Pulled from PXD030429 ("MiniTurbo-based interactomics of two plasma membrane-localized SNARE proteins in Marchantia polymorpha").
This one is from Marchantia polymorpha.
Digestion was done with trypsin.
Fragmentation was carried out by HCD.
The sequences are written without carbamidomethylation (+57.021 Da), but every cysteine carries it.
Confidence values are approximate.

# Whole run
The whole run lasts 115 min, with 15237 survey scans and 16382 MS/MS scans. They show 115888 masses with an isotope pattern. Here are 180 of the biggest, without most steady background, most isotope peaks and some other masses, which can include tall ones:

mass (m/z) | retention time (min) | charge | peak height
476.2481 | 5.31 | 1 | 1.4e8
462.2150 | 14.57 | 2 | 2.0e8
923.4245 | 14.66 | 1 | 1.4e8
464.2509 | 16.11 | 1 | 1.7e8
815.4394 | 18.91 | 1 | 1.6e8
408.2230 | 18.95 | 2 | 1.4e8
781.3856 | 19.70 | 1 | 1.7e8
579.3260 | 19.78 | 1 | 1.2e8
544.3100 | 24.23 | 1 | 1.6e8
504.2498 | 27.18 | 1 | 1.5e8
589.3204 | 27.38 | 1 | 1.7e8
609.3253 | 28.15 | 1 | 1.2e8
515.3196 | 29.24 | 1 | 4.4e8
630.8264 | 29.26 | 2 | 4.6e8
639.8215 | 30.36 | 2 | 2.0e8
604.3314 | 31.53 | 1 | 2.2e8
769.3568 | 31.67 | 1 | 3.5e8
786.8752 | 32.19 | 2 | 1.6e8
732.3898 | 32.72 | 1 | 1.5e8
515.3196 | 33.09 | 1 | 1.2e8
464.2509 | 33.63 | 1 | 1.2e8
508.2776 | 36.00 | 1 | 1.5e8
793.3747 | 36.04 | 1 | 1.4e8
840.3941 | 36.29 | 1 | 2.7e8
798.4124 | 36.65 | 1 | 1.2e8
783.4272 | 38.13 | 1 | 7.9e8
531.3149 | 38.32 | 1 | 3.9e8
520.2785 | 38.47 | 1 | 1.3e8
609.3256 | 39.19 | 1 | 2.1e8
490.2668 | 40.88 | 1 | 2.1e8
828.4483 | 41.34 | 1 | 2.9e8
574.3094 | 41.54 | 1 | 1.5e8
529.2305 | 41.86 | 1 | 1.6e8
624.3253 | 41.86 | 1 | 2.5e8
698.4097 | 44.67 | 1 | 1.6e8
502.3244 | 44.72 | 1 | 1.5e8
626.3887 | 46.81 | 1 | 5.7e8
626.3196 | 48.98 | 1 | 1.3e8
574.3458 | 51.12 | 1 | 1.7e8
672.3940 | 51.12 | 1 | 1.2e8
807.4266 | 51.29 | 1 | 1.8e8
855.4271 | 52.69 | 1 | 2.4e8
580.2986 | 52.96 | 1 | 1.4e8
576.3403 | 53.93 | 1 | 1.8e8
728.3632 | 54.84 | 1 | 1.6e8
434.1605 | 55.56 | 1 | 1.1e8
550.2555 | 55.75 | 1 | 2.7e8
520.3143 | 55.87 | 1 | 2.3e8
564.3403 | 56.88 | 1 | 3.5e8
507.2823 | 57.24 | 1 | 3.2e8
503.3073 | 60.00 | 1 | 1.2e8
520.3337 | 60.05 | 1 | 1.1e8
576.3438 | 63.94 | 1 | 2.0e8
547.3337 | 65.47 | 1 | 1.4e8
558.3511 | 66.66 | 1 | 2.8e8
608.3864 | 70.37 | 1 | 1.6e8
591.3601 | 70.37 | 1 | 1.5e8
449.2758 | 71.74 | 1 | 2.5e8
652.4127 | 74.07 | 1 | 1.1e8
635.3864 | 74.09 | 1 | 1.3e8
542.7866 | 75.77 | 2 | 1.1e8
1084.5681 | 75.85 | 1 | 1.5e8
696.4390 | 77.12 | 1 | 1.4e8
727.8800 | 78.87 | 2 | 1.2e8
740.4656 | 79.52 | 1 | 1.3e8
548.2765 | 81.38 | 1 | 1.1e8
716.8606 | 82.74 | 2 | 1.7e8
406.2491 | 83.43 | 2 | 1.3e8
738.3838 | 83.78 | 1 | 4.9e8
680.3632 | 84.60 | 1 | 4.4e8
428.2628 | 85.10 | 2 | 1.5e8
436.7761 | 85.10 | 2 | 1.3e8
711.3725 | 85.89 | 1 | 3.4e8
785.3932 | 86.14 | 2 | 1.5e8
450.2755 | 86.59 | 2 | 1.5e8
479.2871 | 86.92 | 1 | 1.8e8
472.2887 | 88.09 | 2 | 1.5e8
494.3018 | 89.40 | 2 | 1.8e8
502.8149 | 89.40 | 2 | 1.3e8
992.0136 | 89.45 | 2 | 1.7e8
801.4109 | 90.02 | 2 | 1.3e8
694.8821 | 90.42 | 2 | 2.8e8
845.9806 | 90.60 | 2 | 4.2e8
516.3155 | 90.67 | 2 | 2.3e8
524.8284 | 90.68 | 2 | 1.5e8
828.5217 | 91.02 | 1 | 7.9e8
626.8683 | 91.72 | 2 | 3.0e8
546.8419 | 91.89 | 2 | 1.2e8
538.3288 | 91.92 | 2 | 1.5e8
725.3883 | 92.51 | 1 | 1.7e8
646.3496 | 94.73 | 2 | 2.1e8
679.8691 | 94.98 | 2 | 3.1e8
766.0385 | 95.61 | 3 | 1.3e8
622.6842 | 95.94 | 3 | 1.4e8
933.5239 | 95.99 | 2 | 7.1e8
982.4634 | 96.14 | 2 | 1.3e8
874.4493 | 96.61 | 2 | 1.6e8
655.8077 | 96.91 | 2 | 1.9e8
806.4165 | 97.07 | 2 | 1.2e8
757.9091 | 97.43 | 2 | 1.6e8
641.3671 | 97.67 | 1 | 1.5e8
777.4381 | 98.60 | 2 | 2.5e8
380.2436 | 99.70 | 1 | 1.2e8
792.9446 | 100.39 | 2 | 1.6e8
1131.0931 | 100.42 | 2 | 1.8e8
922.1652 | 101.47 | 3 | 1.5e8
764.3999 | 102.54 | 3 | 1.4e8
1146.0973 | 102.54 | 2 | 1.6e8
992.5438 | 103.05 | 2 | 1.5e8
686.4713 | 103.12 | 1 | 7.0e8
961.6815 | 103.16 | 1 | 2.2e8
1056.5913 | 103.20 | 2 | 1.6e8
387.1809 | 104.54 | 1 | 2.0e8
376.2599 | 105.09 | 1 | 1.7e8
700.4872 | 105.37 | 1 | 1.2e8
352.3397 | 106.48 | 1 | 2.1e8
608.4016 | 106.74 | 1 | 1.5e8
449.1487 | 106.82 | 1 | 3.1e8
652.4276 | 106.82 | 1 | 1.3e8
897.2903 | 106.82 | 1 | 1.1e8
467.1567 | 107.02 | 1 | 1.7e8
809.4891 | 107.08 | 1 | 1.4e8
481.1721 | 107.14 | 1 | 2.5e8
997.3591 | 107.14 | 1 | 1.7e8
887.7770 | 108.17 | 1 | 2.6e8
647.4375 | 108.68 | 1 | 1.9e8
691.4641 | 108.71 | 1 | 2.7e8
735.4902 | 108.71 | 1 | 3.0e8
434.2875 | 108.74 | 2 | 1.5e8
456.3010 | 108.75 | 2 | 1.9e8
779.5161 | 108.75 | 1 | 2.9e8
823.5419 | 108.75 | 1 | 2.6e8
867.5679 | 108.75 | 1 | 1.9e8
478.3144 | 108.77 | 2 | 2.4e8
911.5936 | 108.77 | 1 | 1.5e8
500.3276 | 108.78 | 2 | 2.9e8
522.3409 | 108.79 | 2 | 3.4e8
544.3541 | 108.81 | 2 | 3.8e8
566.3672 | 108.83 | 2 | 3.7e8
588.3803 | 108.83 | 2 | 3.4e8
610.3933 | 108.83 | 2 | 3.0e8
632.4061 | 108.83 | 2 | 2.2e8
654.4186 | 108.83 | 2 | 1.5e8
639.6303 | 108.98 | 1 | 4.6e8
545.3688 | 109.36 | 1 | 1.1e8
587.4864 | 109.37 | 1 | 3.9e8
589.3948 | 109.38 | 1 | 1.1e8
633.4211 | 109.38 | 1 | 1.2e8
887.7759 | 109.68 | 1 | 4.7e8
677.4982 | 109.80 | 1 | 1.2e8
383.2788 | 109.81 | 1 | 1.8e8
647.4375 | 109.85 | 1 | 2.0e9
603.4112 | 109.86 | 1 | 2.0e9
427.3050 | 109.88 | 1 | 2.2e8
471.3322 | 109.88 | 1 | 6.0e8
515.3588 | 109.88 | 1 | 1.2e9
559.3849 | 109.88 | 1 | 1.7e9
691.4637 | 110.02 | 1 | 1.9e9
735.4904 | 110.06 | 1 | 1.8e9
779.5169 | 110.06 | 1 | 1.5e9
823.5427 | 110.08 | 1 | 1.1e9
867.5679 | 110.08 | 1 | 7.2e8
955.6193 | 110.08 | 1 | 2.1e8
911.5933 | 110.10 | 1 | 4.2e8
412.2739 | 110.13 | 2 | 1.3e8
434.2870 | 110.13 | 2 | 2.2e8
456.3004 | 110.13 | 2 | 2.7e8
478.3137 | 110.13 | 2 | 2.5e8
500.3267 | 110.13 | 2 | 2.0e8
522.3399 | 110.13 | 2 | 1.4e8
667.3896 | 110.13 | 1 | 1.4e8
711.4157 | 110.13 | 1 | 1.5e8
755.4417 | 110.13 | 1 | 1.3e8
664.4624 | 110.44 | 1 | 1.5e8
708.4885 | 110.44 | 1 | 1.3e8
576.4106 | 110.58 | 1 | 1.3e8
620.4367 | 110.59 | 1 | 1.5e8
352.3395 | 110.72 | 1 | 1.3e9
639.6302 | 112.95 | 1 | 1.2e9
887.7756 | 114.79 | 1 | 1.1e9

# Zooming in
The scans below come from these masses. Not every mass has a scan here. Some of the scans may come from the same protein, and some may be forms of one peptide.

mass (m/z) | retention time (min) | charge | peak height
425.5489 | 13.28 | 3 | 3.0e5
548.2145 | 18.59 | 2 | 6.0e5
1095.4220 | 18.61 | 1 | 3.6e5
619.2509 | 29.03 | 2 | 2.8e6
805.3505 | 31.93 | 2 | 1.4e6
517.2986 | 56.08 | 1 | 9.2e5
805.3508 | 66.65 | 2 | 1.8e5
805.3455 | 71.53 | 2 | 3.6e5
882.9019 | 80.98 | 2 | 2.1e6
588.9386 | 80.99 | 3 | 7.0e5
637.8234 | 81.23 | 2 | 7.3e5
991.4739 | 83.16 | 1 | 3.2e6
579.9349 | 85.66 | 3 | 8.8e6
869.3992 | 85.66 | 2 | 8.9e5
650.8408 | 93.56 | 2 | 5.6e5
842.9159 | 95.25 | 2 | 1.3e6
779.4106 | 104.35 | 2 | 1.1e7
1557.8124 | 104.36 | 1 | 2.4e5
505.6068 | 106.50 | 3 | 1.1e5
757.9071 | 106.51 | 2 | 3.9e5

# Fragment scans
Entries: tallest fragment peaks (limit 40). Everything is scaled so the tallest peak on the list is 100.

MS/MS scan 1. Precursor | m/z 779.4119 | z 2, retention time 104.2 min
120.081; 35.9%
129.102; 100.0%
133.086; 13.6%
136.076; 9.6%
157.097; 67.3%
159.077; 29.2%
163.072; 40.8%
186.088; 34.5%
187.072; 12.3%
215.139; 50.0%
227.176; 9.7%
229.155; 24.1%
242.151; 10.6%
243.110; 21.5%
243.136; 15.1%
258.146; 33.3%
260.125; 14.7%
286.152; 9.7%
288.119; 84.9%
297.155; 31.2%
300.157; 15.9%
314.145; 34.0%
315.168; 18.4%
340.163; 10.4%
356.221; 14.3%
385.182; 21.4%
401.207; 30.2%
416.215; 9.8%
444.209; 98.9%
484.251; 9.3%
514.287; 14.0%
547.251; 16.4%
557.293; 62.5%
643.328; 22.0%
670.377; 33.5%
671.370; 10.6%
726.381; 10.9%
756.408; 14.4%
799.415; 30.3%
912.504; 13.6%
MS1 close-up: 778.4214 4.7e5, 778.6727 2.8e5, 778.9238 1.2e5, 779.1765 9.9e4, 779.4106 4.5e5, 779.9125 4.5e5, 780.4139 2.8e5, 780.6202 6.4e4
Rank 1: [Carbamyl]-ITGEILEIVAGANASG
Probability: 0.90
Also possible: -
Protein: F-ATPase gamma subunit (Mp_5g19870, A0AAF6BK76)
Assignments: 163.072 = y2, 547.251 = y7, 157.097 = b1, 258.146 = b2, 315.168 = b3, 444.209 = b4, 557.293 = b5, 670.377 = b6, 799.415 = b7, 912.504 = b8, 297.155 = b3-H2O, 129.102 = a1, 416.215 = a4, 159.077 = internal-TG, 186.088 = internal-AN, 187.072 = internal-GE, 215.139 = internal-EI-CO, 227.176 = internal-IL, 243.110 = internal-GAN, 243.136 = internal-EI, 288.119 = internal-TGE, 300.157 = internal-GEI, 314.145 = internal-AGAN, 356.221 = internal-EIL

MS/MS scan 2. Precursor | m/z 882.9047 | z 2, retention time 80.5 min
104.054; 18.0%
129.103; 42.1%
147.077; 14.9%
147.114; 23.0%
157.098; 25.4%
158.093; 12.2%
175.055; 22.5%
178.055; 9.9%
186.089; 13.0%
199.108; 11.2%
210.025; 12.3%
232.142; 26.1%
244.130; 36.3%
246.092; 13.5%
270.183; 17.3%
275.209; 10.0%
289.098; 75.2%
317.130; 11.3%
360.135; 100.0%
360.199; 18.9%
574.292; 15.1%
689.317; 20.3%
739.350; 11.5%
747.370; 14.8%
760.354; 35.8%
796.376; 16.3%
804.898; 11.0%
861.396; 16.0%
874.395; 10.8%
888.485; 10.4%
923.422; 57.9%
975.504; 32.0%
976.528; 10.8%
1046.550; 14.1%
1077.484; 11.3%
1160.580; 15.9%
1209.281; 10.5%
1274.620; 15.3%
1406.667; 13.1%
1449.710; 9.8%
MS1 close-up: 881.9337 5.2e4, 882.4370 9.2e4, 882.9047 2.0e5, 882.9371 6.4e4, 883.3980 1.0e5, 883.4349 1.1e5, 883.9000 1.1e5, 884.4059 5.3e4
Rank 1: [Carbamyl]-MNAMNNASENAADLKK
Probability: 0.85
Also possible: -
Protein: F-ATPase gamma subunit (Mp_5g19870, A0AAF6BK76)
Assignments: 147.114 = y1, 275.209 = y2, 888.485 = y8, 975.504 = y9, 1046.550 = y10, 1160.580 = y11, 1274.620 = y12, 175.055 = b1, 289.098 = b2, 360.135 = b3, 129.103 = y1-H2O, 874.395 = p-NH3^2, 158.093 = internal-NA-CO, 186.089 = internal-NA, 246.092 = internal-MN, 317.130 = internal-NAM, 104.054 = immonium M

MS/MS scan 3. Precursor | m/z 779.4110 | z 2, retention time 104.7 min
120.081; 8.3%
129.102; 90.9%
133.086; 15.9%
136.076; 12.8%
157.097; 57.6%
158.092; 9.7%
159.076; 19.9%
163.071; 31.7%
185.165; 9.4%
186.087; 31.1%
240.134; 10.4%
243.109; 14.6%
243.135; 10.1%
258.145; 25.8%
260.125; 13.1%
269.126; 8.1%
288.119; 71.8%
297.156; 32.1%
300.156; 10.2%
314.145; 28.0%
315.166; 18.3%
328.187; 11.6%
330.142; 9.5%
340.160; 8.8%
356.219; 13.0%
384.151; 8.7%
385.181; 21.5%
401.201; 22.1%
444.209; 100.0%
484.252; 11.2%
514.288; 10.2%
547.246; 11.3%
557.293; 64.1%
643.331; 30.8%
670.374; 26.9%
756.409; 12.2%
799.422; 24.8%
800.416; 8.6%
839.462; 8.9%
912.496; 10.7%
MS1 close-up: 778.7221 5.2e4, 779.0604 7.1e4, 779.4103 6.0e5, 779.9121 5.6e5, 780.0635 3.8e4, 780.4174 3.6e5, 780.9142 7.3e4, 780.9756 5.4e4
The same precursor as scan 1. The peaks in common include that scan's b3, b4, b5, b6, b7, b8, y2 and y7.
Rank 1: [Carbamyl]-ITGEILEIVAGANASG
Probability: 0.90
Also possible: -
Protein: F-ATPase gamma subunit (Mp_5g19870, A0AAF6BK76)
Assignments: 163.071 = y2, 547.246 = y7, 157.097 = b1, 258.145 = b2, 315.166 = b3, 444.209 = b4, 557.293 = b5, 670.374 = b6, 799.422 = b7, 912.496 = b8, 330.142 = y4-H2O, 240.134 = b2-H2O, 297.156 = b3-H2O, 129.102 = a1, 158.092 = internal-AN-CO, 159.076 = internal-TG, 186.087 = internal-AN, 243.109 = internal-GAN, 243.135 = internal-EI, 288.119 = internal-TGE, 300.156 = internal-GEI, 314.145 = internal-AGAN, 356.219 = internal-EIL, 401.201 = internal-TGEI

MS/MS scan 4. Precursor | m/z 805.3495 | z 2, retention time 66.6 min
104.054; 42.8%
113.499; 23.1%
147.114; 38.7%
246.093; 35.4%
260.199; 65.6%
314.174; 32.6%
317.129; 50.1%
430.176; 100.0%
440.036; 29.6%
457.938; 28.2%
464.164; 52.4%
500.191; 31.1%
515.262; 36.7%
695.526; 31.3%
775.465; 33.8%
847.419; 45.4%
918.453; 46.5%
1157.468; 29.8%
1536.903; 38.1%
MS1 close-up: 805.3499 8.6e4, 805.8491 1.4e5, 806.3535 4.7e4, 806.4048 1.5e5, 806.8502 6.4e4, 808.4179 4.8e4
Rank 1: MNAM[Oxidation]NNASENAADLK
Probability: 0.99
Also possible: -
Protein: F-ATPase gamma subunit (Mp_5g19870, A0AAF6BK76)
Assignments: 147.114 = y1, 260.199 = y2, 847.419 = y8, 918.453 = y9, 246.093 = b2, 317.129 = b3, 464.164 = b4, 104.054 = immonium M

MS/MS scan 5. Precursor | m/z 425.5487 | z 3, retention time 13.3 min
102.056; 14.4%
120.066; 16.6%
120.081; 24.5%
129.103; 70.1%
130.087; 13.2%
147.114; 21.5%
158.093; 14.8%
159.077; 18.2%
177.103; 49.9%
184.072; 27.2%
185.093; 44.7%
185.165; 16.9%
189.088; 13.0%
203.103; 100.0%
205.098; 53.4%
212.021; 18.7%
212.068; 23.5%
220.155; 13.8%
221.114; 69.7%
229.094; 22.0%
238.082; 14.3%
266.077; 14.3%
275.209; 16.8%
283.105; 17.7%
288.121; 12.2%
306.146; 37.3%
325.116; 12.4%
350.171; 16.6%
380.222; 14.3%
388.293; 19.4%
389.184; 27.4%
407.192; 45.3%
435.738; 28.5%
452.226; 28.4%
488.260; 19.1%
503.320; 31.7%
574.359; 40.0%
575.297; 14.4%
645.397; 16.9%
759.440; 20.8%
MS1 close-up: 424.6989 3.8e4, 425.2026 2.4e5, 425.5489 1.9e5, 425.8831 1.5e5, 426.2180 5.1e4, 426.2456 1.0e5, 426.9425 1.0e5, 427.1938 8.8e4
Rank 1: NNASENAADLKK
Probability: 0.99
Also possible: -
Protein: F-ATPase gamma subunit (Mp_5g19870, A0AAF6BK76)
Assignments: 147.114 = y1, 275.209 = y2, 388.293 = y3, 503.320 = y4, 574.359 = y5, 645.397 = y6, 759.440 = y7, 380.222 = y7^2, 488.260 = y9^2, 229.094 = b2, 129.103 = y1-H2O, 130.087 = y1-NH3, 435.738 = y8-H2O^2, 212.068 = b2-NH3, 283.105 = b3-NH3, 288.121 = internal-ASE, 102.056 = immonium E

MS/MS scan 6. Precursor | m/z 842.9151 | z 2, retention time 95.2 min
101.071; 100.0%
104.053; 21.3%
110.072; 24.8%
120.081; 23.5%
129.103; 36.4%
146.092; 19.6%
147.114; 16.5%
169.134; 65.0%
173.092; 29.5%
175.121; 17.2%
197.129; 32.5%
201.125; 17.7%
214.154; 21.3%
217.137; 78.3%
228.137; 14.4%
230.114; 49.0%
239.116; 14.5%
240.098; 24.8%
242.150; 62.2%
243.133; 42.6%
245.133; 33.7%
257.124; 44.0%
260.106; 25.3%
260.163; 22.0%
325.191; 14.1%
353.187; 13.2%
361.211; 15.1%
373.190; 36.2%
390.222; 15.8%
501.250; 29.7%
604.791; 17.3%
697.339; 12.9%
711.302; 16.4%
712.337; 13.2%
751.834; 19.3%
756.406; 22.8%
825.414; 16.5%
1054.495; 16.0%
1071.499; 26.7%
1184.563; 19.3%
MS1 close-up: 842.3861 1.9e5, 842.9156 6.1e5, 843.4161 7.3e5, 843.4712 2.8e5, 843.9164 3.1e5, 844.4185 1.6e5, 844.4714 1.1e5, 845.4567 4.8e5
Rank 1: LMQQIDEDHTLTQL
Probability: 0.90
Also possible: -
Protein: Coatomer subunit epsilon (Mp_1g28220, A0AAF6AV57)
Assignments: 260.163 = y2, 361.211 = y3, 1071.499 = y9, 1184.563 = y10, 245.133 = b2, 373.190 = b3, 501.250 = b4, 242.150 = y2-H2O, 243.133 = y2-NH3, 712.337 = b6-NH3, 217.137 = a2, 101.071 = immonium Q, 104.053 = immonium M, 110.072 = immonium H

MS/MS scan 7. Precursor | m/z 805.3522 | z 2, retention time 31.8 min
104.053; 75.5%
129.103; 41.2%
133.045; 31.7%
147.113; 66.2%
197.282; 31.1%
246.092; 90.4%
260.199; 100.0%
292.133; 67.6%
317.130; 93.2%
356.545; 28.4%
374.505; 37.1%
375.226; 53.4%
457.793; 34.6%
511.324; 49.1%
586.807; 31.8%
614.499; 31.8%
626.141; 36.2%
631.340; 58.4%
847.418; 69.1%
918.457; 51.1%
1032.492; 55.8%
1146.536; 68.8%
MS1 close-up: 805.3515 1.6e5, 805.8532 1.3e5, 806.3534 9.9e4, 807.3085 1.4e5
The same precursor as scan 4, but 35 min earlier. Shared peaks include that scan's b2, b3, y1, y2, y8 and y9.
Rank 1: MNAM[Oxidation]NNASENAADLK
Probability: 0.99
Also possible: -
Protein: F-ATPase gamma subunit (Mp_5g19870, A0AAF6BK76)
Assignments: 147.113 = y1, 260.199 = y2, 375.226 = y3, 631.340 = y6, 847.418 = y8, 918.457 = y9, 1032.492 = y10, 1146.536 = y11, 246.092 = b2, 317.130 = b3, 129.103 = y1-H2O, 104.053 = immonium M

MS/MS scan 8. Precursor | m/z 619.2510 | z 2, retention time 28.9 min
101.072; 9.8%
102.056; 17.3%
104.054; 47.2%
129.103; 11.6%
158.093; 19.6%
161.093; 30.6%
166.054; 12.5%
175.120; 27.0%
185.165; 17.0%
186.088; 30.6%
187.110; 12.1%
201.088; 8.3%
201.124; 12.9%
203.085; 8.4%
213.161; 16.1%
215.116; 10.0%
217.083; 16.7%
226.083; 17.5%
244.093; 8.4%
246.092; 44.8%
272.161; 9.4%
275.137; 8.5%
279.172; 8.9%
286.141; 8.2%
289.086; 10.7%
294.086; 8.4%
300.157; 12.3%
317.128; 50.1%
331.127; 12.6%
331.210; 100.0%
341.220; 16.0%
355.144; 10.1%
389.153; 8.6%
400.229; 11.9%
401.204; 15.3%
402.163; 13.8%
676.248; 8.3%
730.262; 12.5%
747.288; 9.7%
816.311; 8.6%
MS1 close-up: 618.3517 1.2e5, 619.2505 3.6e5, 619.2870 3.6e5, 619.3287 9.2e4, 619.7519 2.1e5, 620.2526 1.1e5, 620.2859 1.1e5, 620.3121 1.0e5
Rank 1: MNAMNNASENAA
Probability: 0.99
Also possible: -
Protein: F-ATPase gamma subunit (Mp_5g19870, A0AAF6BK76)
Assignments: 161.093 = y2, 275.137 = y3, 246.092 = b2, 317.128 = b3, 676.248 = b6, 747.288 = b7, 730.262 = b7-NH3, 816.311 = b8-H2O, 331.127 = internal-SEN, 402.163 = internal-NASE, 102.056 = immonium E, 104.054 = immonium M

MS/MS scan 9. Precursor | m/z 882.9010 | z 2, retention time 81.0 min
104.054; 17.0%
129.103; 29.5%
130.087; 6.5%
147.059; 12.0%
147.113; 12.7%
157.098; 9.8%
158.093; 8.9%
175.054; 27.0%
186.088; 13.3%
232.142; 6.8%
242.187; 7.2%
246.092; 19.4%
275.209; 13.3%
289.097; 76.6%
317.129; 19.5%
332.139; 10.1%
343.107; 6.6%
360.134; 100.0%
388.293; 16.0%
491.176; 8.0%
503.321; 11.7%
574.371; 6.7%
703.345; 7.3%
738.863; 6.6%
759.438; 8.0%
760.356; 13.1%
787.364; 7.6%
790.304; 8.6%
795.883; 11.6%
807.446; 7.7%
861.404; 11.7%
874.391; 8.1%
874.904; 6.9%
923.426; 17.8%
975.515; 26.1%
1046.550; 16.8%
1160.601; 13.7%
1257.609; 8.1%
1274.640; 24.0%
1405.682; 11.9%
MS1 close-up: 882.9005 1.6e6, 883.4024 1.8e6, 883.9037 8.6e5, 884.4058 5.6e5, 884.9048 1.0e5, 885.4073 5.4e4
Same precursor as scan 2. Recurring here: scan 2's b2, b3, y1, y2, y9, y10, y11 and y12.
Rank 1: [Carbamyl]-MNAMNNASENAADLKK
Probability: 0.90
Also possible: -
Protein: F-ATPase gamma subunit (Mp_5g19870, A0AAF6BK76)
Assignments: 147.113 = y1, 275.209 = y2, 388.293 = y3, 503.321 = y4, 759.438 = y7, 975.515 = y9, 1046.550 = y10, 1160.601 = y11, 1274.640 = y12, 1405.682 = y13, 703.345 = y13^2, 738.863 = y14^2, 795.883 = y15^2, 175.054 = b1, 289.097 = b2, 360.134 = b3, 491.176 = b4, 790.304 = b7, 129.103 = y1-H2O, 130.087 = y1-NH3, 1257.609 = y12-NH3, 787.364 = y15-NH3^2, 343.107 = b3-NH3, 147.059 = a1, 332.139 = a3, 874.391 = p-NH3^2, 158.093 = internal-NA-CO, 186.088 = internal-NA, 242.187 = internal-LK, 246.092 = internal-MN, 317.129 = internal-NAM, 104.054 = immonium M

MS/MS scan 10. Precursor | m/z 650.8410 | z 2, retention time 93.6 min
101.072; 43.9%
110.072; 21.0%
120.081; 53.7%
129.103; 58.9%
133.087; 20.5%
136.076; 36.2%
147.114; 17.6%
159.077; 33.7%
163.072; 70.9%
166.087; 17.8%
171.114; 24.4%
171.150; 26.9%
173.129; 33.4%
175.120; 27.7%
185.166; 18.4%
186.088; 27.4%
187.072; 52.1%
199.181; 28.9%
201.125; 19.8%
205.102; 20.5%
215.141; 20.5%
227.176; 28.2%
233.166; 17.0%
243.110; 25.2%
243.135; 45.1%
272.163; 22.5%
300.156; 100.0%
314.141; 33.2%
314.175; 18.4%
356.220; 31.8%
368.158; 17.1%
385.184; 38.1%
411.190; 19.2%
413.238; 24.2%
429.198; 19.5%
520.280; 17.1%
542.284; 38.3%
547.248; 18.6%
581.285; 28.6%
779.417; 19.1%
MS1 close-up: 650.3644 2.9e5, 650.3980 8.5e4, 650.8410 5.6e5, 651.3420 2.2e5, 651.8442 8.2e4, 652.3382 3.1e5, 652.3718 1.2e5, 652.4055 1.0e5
Against scan 3, this peptide measures about 257.14 Da lighter. The peaks in common include that scan's y2 and y7. Moved by the same mass: scan 3's b4 to 187.072 (b2 here), b5 to 300.156 (b3 here), b6 to 413.238 (b4 here), b7 to 542.284 (b5 here).
Rank 1: GEILEIVAGANASG
Probability: 0.85
Also possible: -
Protein: F-ATPase gamma subunit (Mp_5g19870, A0AAF6BK76)
Assignments: 163.072 = y2, 547.248 = y7, 187.072 = b2, 300.156 = b3, 413.238 = b4, 542.284 = b5, 159.077 = a2, 272.163 = a3, 243.110 = internal-GAN, 356.220 = internal-EIL

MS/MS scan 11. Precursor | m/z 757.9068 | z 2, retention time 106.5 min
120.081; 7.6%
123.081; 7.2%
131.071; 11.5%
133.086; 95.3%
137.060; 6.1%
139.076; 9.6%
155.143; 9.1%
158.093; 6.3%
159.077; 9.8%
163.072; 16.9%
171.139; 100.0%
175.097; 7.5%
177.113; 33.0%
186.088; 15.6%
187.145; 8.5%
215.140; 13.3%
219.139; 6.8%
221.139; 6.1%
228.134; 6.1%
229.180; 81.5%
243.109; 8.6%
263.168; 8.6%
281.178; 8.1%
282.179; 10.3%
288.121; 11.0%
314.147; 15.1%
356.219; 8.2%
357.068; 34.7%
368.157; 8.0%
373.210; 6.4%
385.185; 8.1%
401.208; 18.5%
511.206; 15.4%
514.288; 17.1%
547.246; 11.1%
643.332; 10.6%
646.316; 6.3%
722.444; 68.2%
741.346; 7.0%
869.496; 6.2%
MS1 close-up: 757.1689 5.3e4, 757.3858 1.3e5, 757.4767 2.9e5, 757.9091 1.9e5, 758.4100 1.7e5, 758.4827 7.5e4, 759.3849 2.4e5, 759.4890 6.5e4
Compared with scan 3, this peptide measures about 43.01 Da lighter. Recurring here: that scan's y2 and y7. Shifted by that mass: that scan's b2 to 215.140, b4 to 401.208, b5 to 514.288, b8 to 869.496.
Rank 1: ITGEILEIVAGANASG
Probability: 0.90
Also possible: -
Protein: F-ATPase gamma subunit (Mp_5g19870, A0AAF6BK76)
Assignments: 163.072 = y2, 547.246 = y7, 646.316 = y8, 215.140 = b2, 401.208 = b4, 514.288 = b5, 869.496 = b8, 187.145 = a2, 373.210 = a4

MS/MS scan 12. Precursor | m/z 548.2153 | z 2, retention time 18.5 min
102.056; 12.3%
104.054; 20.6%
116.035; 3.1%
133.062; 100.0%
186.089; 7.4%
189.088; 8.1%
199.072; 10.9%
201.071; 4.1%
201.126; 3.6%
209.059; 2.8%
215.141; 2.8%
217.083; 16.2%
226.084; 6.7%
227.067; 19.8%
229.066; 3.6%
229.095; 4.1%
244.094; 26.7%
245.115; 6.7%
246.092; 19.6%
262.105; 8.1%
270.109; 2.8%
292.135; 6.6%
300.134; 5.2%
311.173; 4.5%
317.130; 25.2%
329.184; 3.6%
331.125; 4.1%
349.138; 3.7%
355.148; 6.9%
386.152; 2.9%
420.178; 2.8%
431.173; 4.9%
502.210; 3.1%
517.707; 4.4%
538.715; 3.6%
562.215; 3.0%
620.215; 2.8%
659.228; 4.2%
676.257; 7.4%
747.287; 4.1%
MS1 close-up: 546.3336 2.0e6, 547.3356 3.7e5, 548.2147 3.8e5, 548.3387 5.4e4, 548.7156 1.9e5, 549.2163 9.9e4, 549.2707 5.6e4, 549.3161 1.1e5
Compared with scan 8, the neutral mass is about 142.07 Da lighter. Shared peaks include that scan's b2, b3 and b6. Moved by the same mass: scan 8's y3 to 133.062 (y1 here).
Rank 1: MNAMNNASEN
Probability: 0.99
Also possible: -
Protein: F-ATPase gamma subunit (Mp_5g19870, A0AAF6BK76)
Assignments: 133.062 = y1, 262.105 = y2, 349.138 = y3, 420.178 = y4, 246.092 = b2, 317.130 = b3, 562.215 = b5, 676.257 = b6, 116.035 = y1-NH3, 244.094 = y2-H2O, 331.125 = y3-H2O, 229.066 = b2-NH3, 659.228 = b6-NH3, 186.089 = internal-NA, 189.088 = internal-SE-CO, 199.072 = internal-SE-H2O, 217.083 = internal-SE, 229.095 = internal-NN, 300.134 = internal-NNA, 431.173 = internal-NAMN, 102.056 = immonium E, 104.054 = immonium M

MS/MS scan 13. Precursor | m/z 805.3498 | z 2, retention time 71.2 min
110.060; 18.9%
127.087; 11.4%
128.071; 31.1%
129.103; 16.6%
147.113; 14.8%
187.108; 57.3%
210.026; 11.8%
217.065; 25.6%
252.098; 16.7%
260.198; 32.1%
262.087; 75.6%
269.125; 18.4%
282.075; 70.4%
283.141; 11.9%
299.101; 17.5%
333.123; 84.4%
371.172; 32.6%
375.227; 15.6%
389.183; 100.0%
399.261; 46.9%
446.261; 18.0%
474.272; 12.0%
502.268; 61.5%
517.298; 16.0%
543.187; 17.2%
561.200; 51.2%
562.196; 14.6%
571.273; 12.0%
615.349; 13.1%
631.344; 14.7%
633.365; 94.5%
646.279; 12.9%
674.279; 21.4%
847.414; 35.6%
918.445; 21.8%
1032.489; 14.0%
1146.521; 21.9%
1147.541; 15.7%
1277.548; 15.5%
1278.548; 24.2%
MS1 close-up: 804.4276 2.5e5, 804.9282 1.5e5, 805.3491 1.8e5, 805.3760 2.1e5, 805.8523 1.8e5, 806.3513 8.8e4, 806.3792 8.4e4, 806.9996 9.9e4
Same precursor as scan 4, but 5 min later. A modification may sit on another residue here, which would move the fragments between the two sites. The peaks in common include scan 4's y1, y2, y8 and y9.
Rank 1: M[Oxidation]NAMNNASENAADLK
Probability: 0.99
Also possible: -
Protein: F-ATPase gamma subunit (Mp_5g19870, A0AAF6BK76)
Assignments: 147.113 = y1, 260.198 = y2, 375.227 = y3, 446.261 = y4, 517.298 = y5, 631.344 = y6, 847.414 = y8, 918.445 = y9, 1032.489 = y10, 1146.521 = y11, 262.087 = b2, 333.123 = b3, 129.103 = y1-H2O, 269.125 = b3-CH4SO

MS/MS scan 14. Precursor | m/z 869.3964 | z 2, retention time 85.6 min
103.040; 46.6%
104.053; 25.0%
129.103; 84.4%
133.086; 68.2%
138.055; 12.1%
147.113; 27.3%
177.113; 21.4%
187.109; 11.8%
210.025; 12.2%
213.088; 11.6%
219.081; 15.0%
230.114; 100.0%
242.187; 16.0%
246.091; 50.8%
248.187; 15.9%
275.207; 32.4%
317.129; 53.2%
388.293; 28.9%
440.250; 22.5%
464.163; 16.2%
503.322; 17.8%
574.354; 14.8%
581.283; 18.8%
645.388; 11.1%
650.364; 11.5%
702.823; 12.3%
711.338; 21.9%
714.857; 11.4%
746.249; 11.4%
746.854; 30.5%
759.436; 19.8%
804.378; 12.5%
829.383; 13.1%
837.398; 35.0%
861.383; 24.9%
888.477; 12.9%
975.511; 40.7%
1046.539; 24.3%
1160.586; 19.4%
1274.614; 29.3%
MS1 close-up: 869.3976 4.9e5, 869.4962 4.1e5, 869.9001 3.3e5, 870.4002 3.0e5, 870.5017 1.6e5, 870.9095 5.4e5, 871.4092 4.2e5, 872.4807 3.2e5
Against scan 7, the neutral mass is about 128.09 Da heavier. The peaks in common include that scan's b2, b3 and y1. Moved by the same mass: that scan's y2 to 388.293 (y3 here), y3 to 503.322 (y4 here), y6 to 759.436 (y7 here), y8 to 975.511 (y9 here), y9 to 1046.539 (y10 here).
Rank 1: MNAM[Oxidation]NNASENAADLKK
Probability: 0.99
Also possible: -
Protein: F-ATPase gamma subunit (Mp_5g19870, A0AAF6BK76)
Assignments: 147.113 = y1, 275.207 = y2, 388.293 = y3, 503.322 = y4, 574.354 = y5, 645.388 = y6, 759.436 = y7, 888.477 = y8, 975.511 = y9, 1046.539 = y10, 1160.586 = y11, 1274.614 = y12, 711.338 = y13^2, 746.854 = y14^2, 246.091 = b2, 317.129 = b3, 464.163 = b4, 129.103 = y1-H2O, 702.823 = y13-NH3^2, 714.857 = y14-CH4SO^2, 746.249 = b7-NH3, 837.398 = p-CH4SO^2, 219.081 = internal-AM[Oxidation], 242.187 = internal-LK, 104.053 = immonium M

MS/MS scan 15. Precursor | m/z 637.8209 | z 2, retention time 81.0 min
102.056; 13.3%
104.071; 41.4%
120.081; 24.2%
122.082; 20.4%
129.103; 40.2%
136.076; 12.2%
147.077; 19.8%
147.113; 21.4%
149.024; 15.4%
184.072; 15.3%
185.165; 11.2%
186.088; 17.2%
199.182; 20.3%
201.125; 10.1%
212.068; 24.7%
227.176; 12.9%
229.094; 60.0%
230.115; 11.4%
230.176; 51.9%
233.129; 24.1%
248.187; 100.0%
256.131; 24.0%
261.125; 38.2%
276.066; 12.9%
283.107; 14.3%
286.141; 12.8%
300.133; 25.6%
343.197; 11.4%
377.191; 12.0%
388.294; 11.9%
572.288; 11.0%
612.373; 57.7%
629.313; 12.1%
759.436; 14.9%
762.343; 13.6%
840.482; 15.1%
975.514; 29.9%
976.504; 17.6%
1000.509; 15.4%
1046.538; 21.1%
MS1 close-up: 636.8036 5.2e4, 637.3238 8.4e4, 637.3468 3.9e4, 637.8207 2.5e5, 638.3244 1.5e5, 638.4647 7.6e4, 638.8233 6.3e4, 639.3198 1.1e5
The same neutral mass as scan 5, at another charge, but 68 min later. Shared peaks include that scan's b2, y1, y3 and y7.
Rank 1: NNASENAADLKK
Probability: 0.85
Also possible: -
Protein: F-ATPase gamma subunit (Mp_5g19870, A0AAF6BK76)
Assignments: 147.113 = y1, 388.294 = y3, 759.436 = y7, 975.514 = y9, 229.094 = b2, 300.133 = b3, 129.103 = y1-H2O, 572.288 = y11-NH3^2, 212.068 = b2-NH3, 283.107 = b3-NH3, 629.313 = p-NH3^2, 102.056 = immonium E

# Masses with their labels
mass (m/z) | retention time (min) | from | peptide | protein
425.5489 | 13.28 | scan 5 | NNASENAADLKK | F-ATPase gamma subunit (A0AAF6BK76)
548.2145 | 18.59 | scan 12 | MNAMNNASEN | F-ATPase gamma subunit (A0AAF6BK76)
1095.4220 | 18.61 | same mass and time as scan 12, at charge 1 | MNAMNNASEN | F-ATPase gamma subunit (A0AAF6BK76)
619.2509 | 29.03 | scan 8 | MNAMNNASENAA | F-ATPase gamma subunit (A0AAF6BK76)
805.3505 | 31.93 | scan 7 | MNAM[Oxidation]NNASENAADLK | F-ATPase gamma subunit (A0AAF6BK76)
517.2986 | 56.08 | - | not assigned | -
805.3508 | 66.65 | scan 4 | MNAM[Oxidation]NNASENAADLK | F-ATPase gamma subunit (A0AAF6BK76)
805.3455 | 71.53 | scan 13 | M[Oxidation]NAMNNASENAADLK | F-ATPase gamma subunit (A0AAF6BK76)
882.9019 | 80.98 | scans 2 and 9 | [Carbamyl]-MNAMNNASENAADLKK | F-ATPase gamma subunit (A0AAF6BK76)
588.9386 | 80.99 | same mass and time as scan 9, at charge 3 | [Carbamyl]-MNAMNNASENAADLKK | F-ATPase gamma subunit (A0AAF6BK76)
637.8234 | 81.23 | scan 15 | NNASENAADLKK | F-ATPase gamma subunit (A0AAF6BK76)
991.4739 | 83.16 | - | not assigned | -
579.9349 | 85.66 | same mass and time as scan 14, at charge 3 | MNAM[Oxidation]NNASENAADLKK | F-ATPase gamma subunit (A0AAF6BK76)
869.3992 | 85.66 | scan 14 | MNAM[Oxidation]NNASENAADLKK | F-ATPase gamma subunit (A0AAF6BK76)
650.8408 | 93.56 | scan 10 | GEILEIVAGANASG | F-ATPase gamma subunit (A0AAF6BK76)
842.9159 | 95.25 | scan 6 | LMQQIDEDHTLTQL | Coatomer subunit epsilon (A0AAF6AV57)
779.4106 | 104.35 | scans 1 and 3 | [Carbamyl]-ITGEILEIVAGANASG | F-ATPase gamma subunit (A0AAF6BK76)
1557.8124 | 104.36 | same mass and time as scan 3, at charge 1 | [Carbamyl]-ITGEILEIVAGANASG | F-ATPase gamma subunit (A0AAF6BK76)
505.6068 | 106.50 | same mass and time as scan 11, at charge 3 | ITGEILEIVAGANASG | F-ATPase gamma subunit (A0AAF6BK76)
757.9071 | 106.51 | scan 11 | ITGEILEIVAGANASG | F-ATPase gamma subunit (A0AAF6BK76)

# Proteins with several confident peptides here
- Scans 1, 2, 3, 4, 5, 7, 8, 9, 10, 11, 12, 13, 14 and 15: 7 peptides of F-ATPase gamma subunit (Mp_5g19870, A0AAF6BK76). These scans cover residues 340-355 and 369-384 of its 384 residues.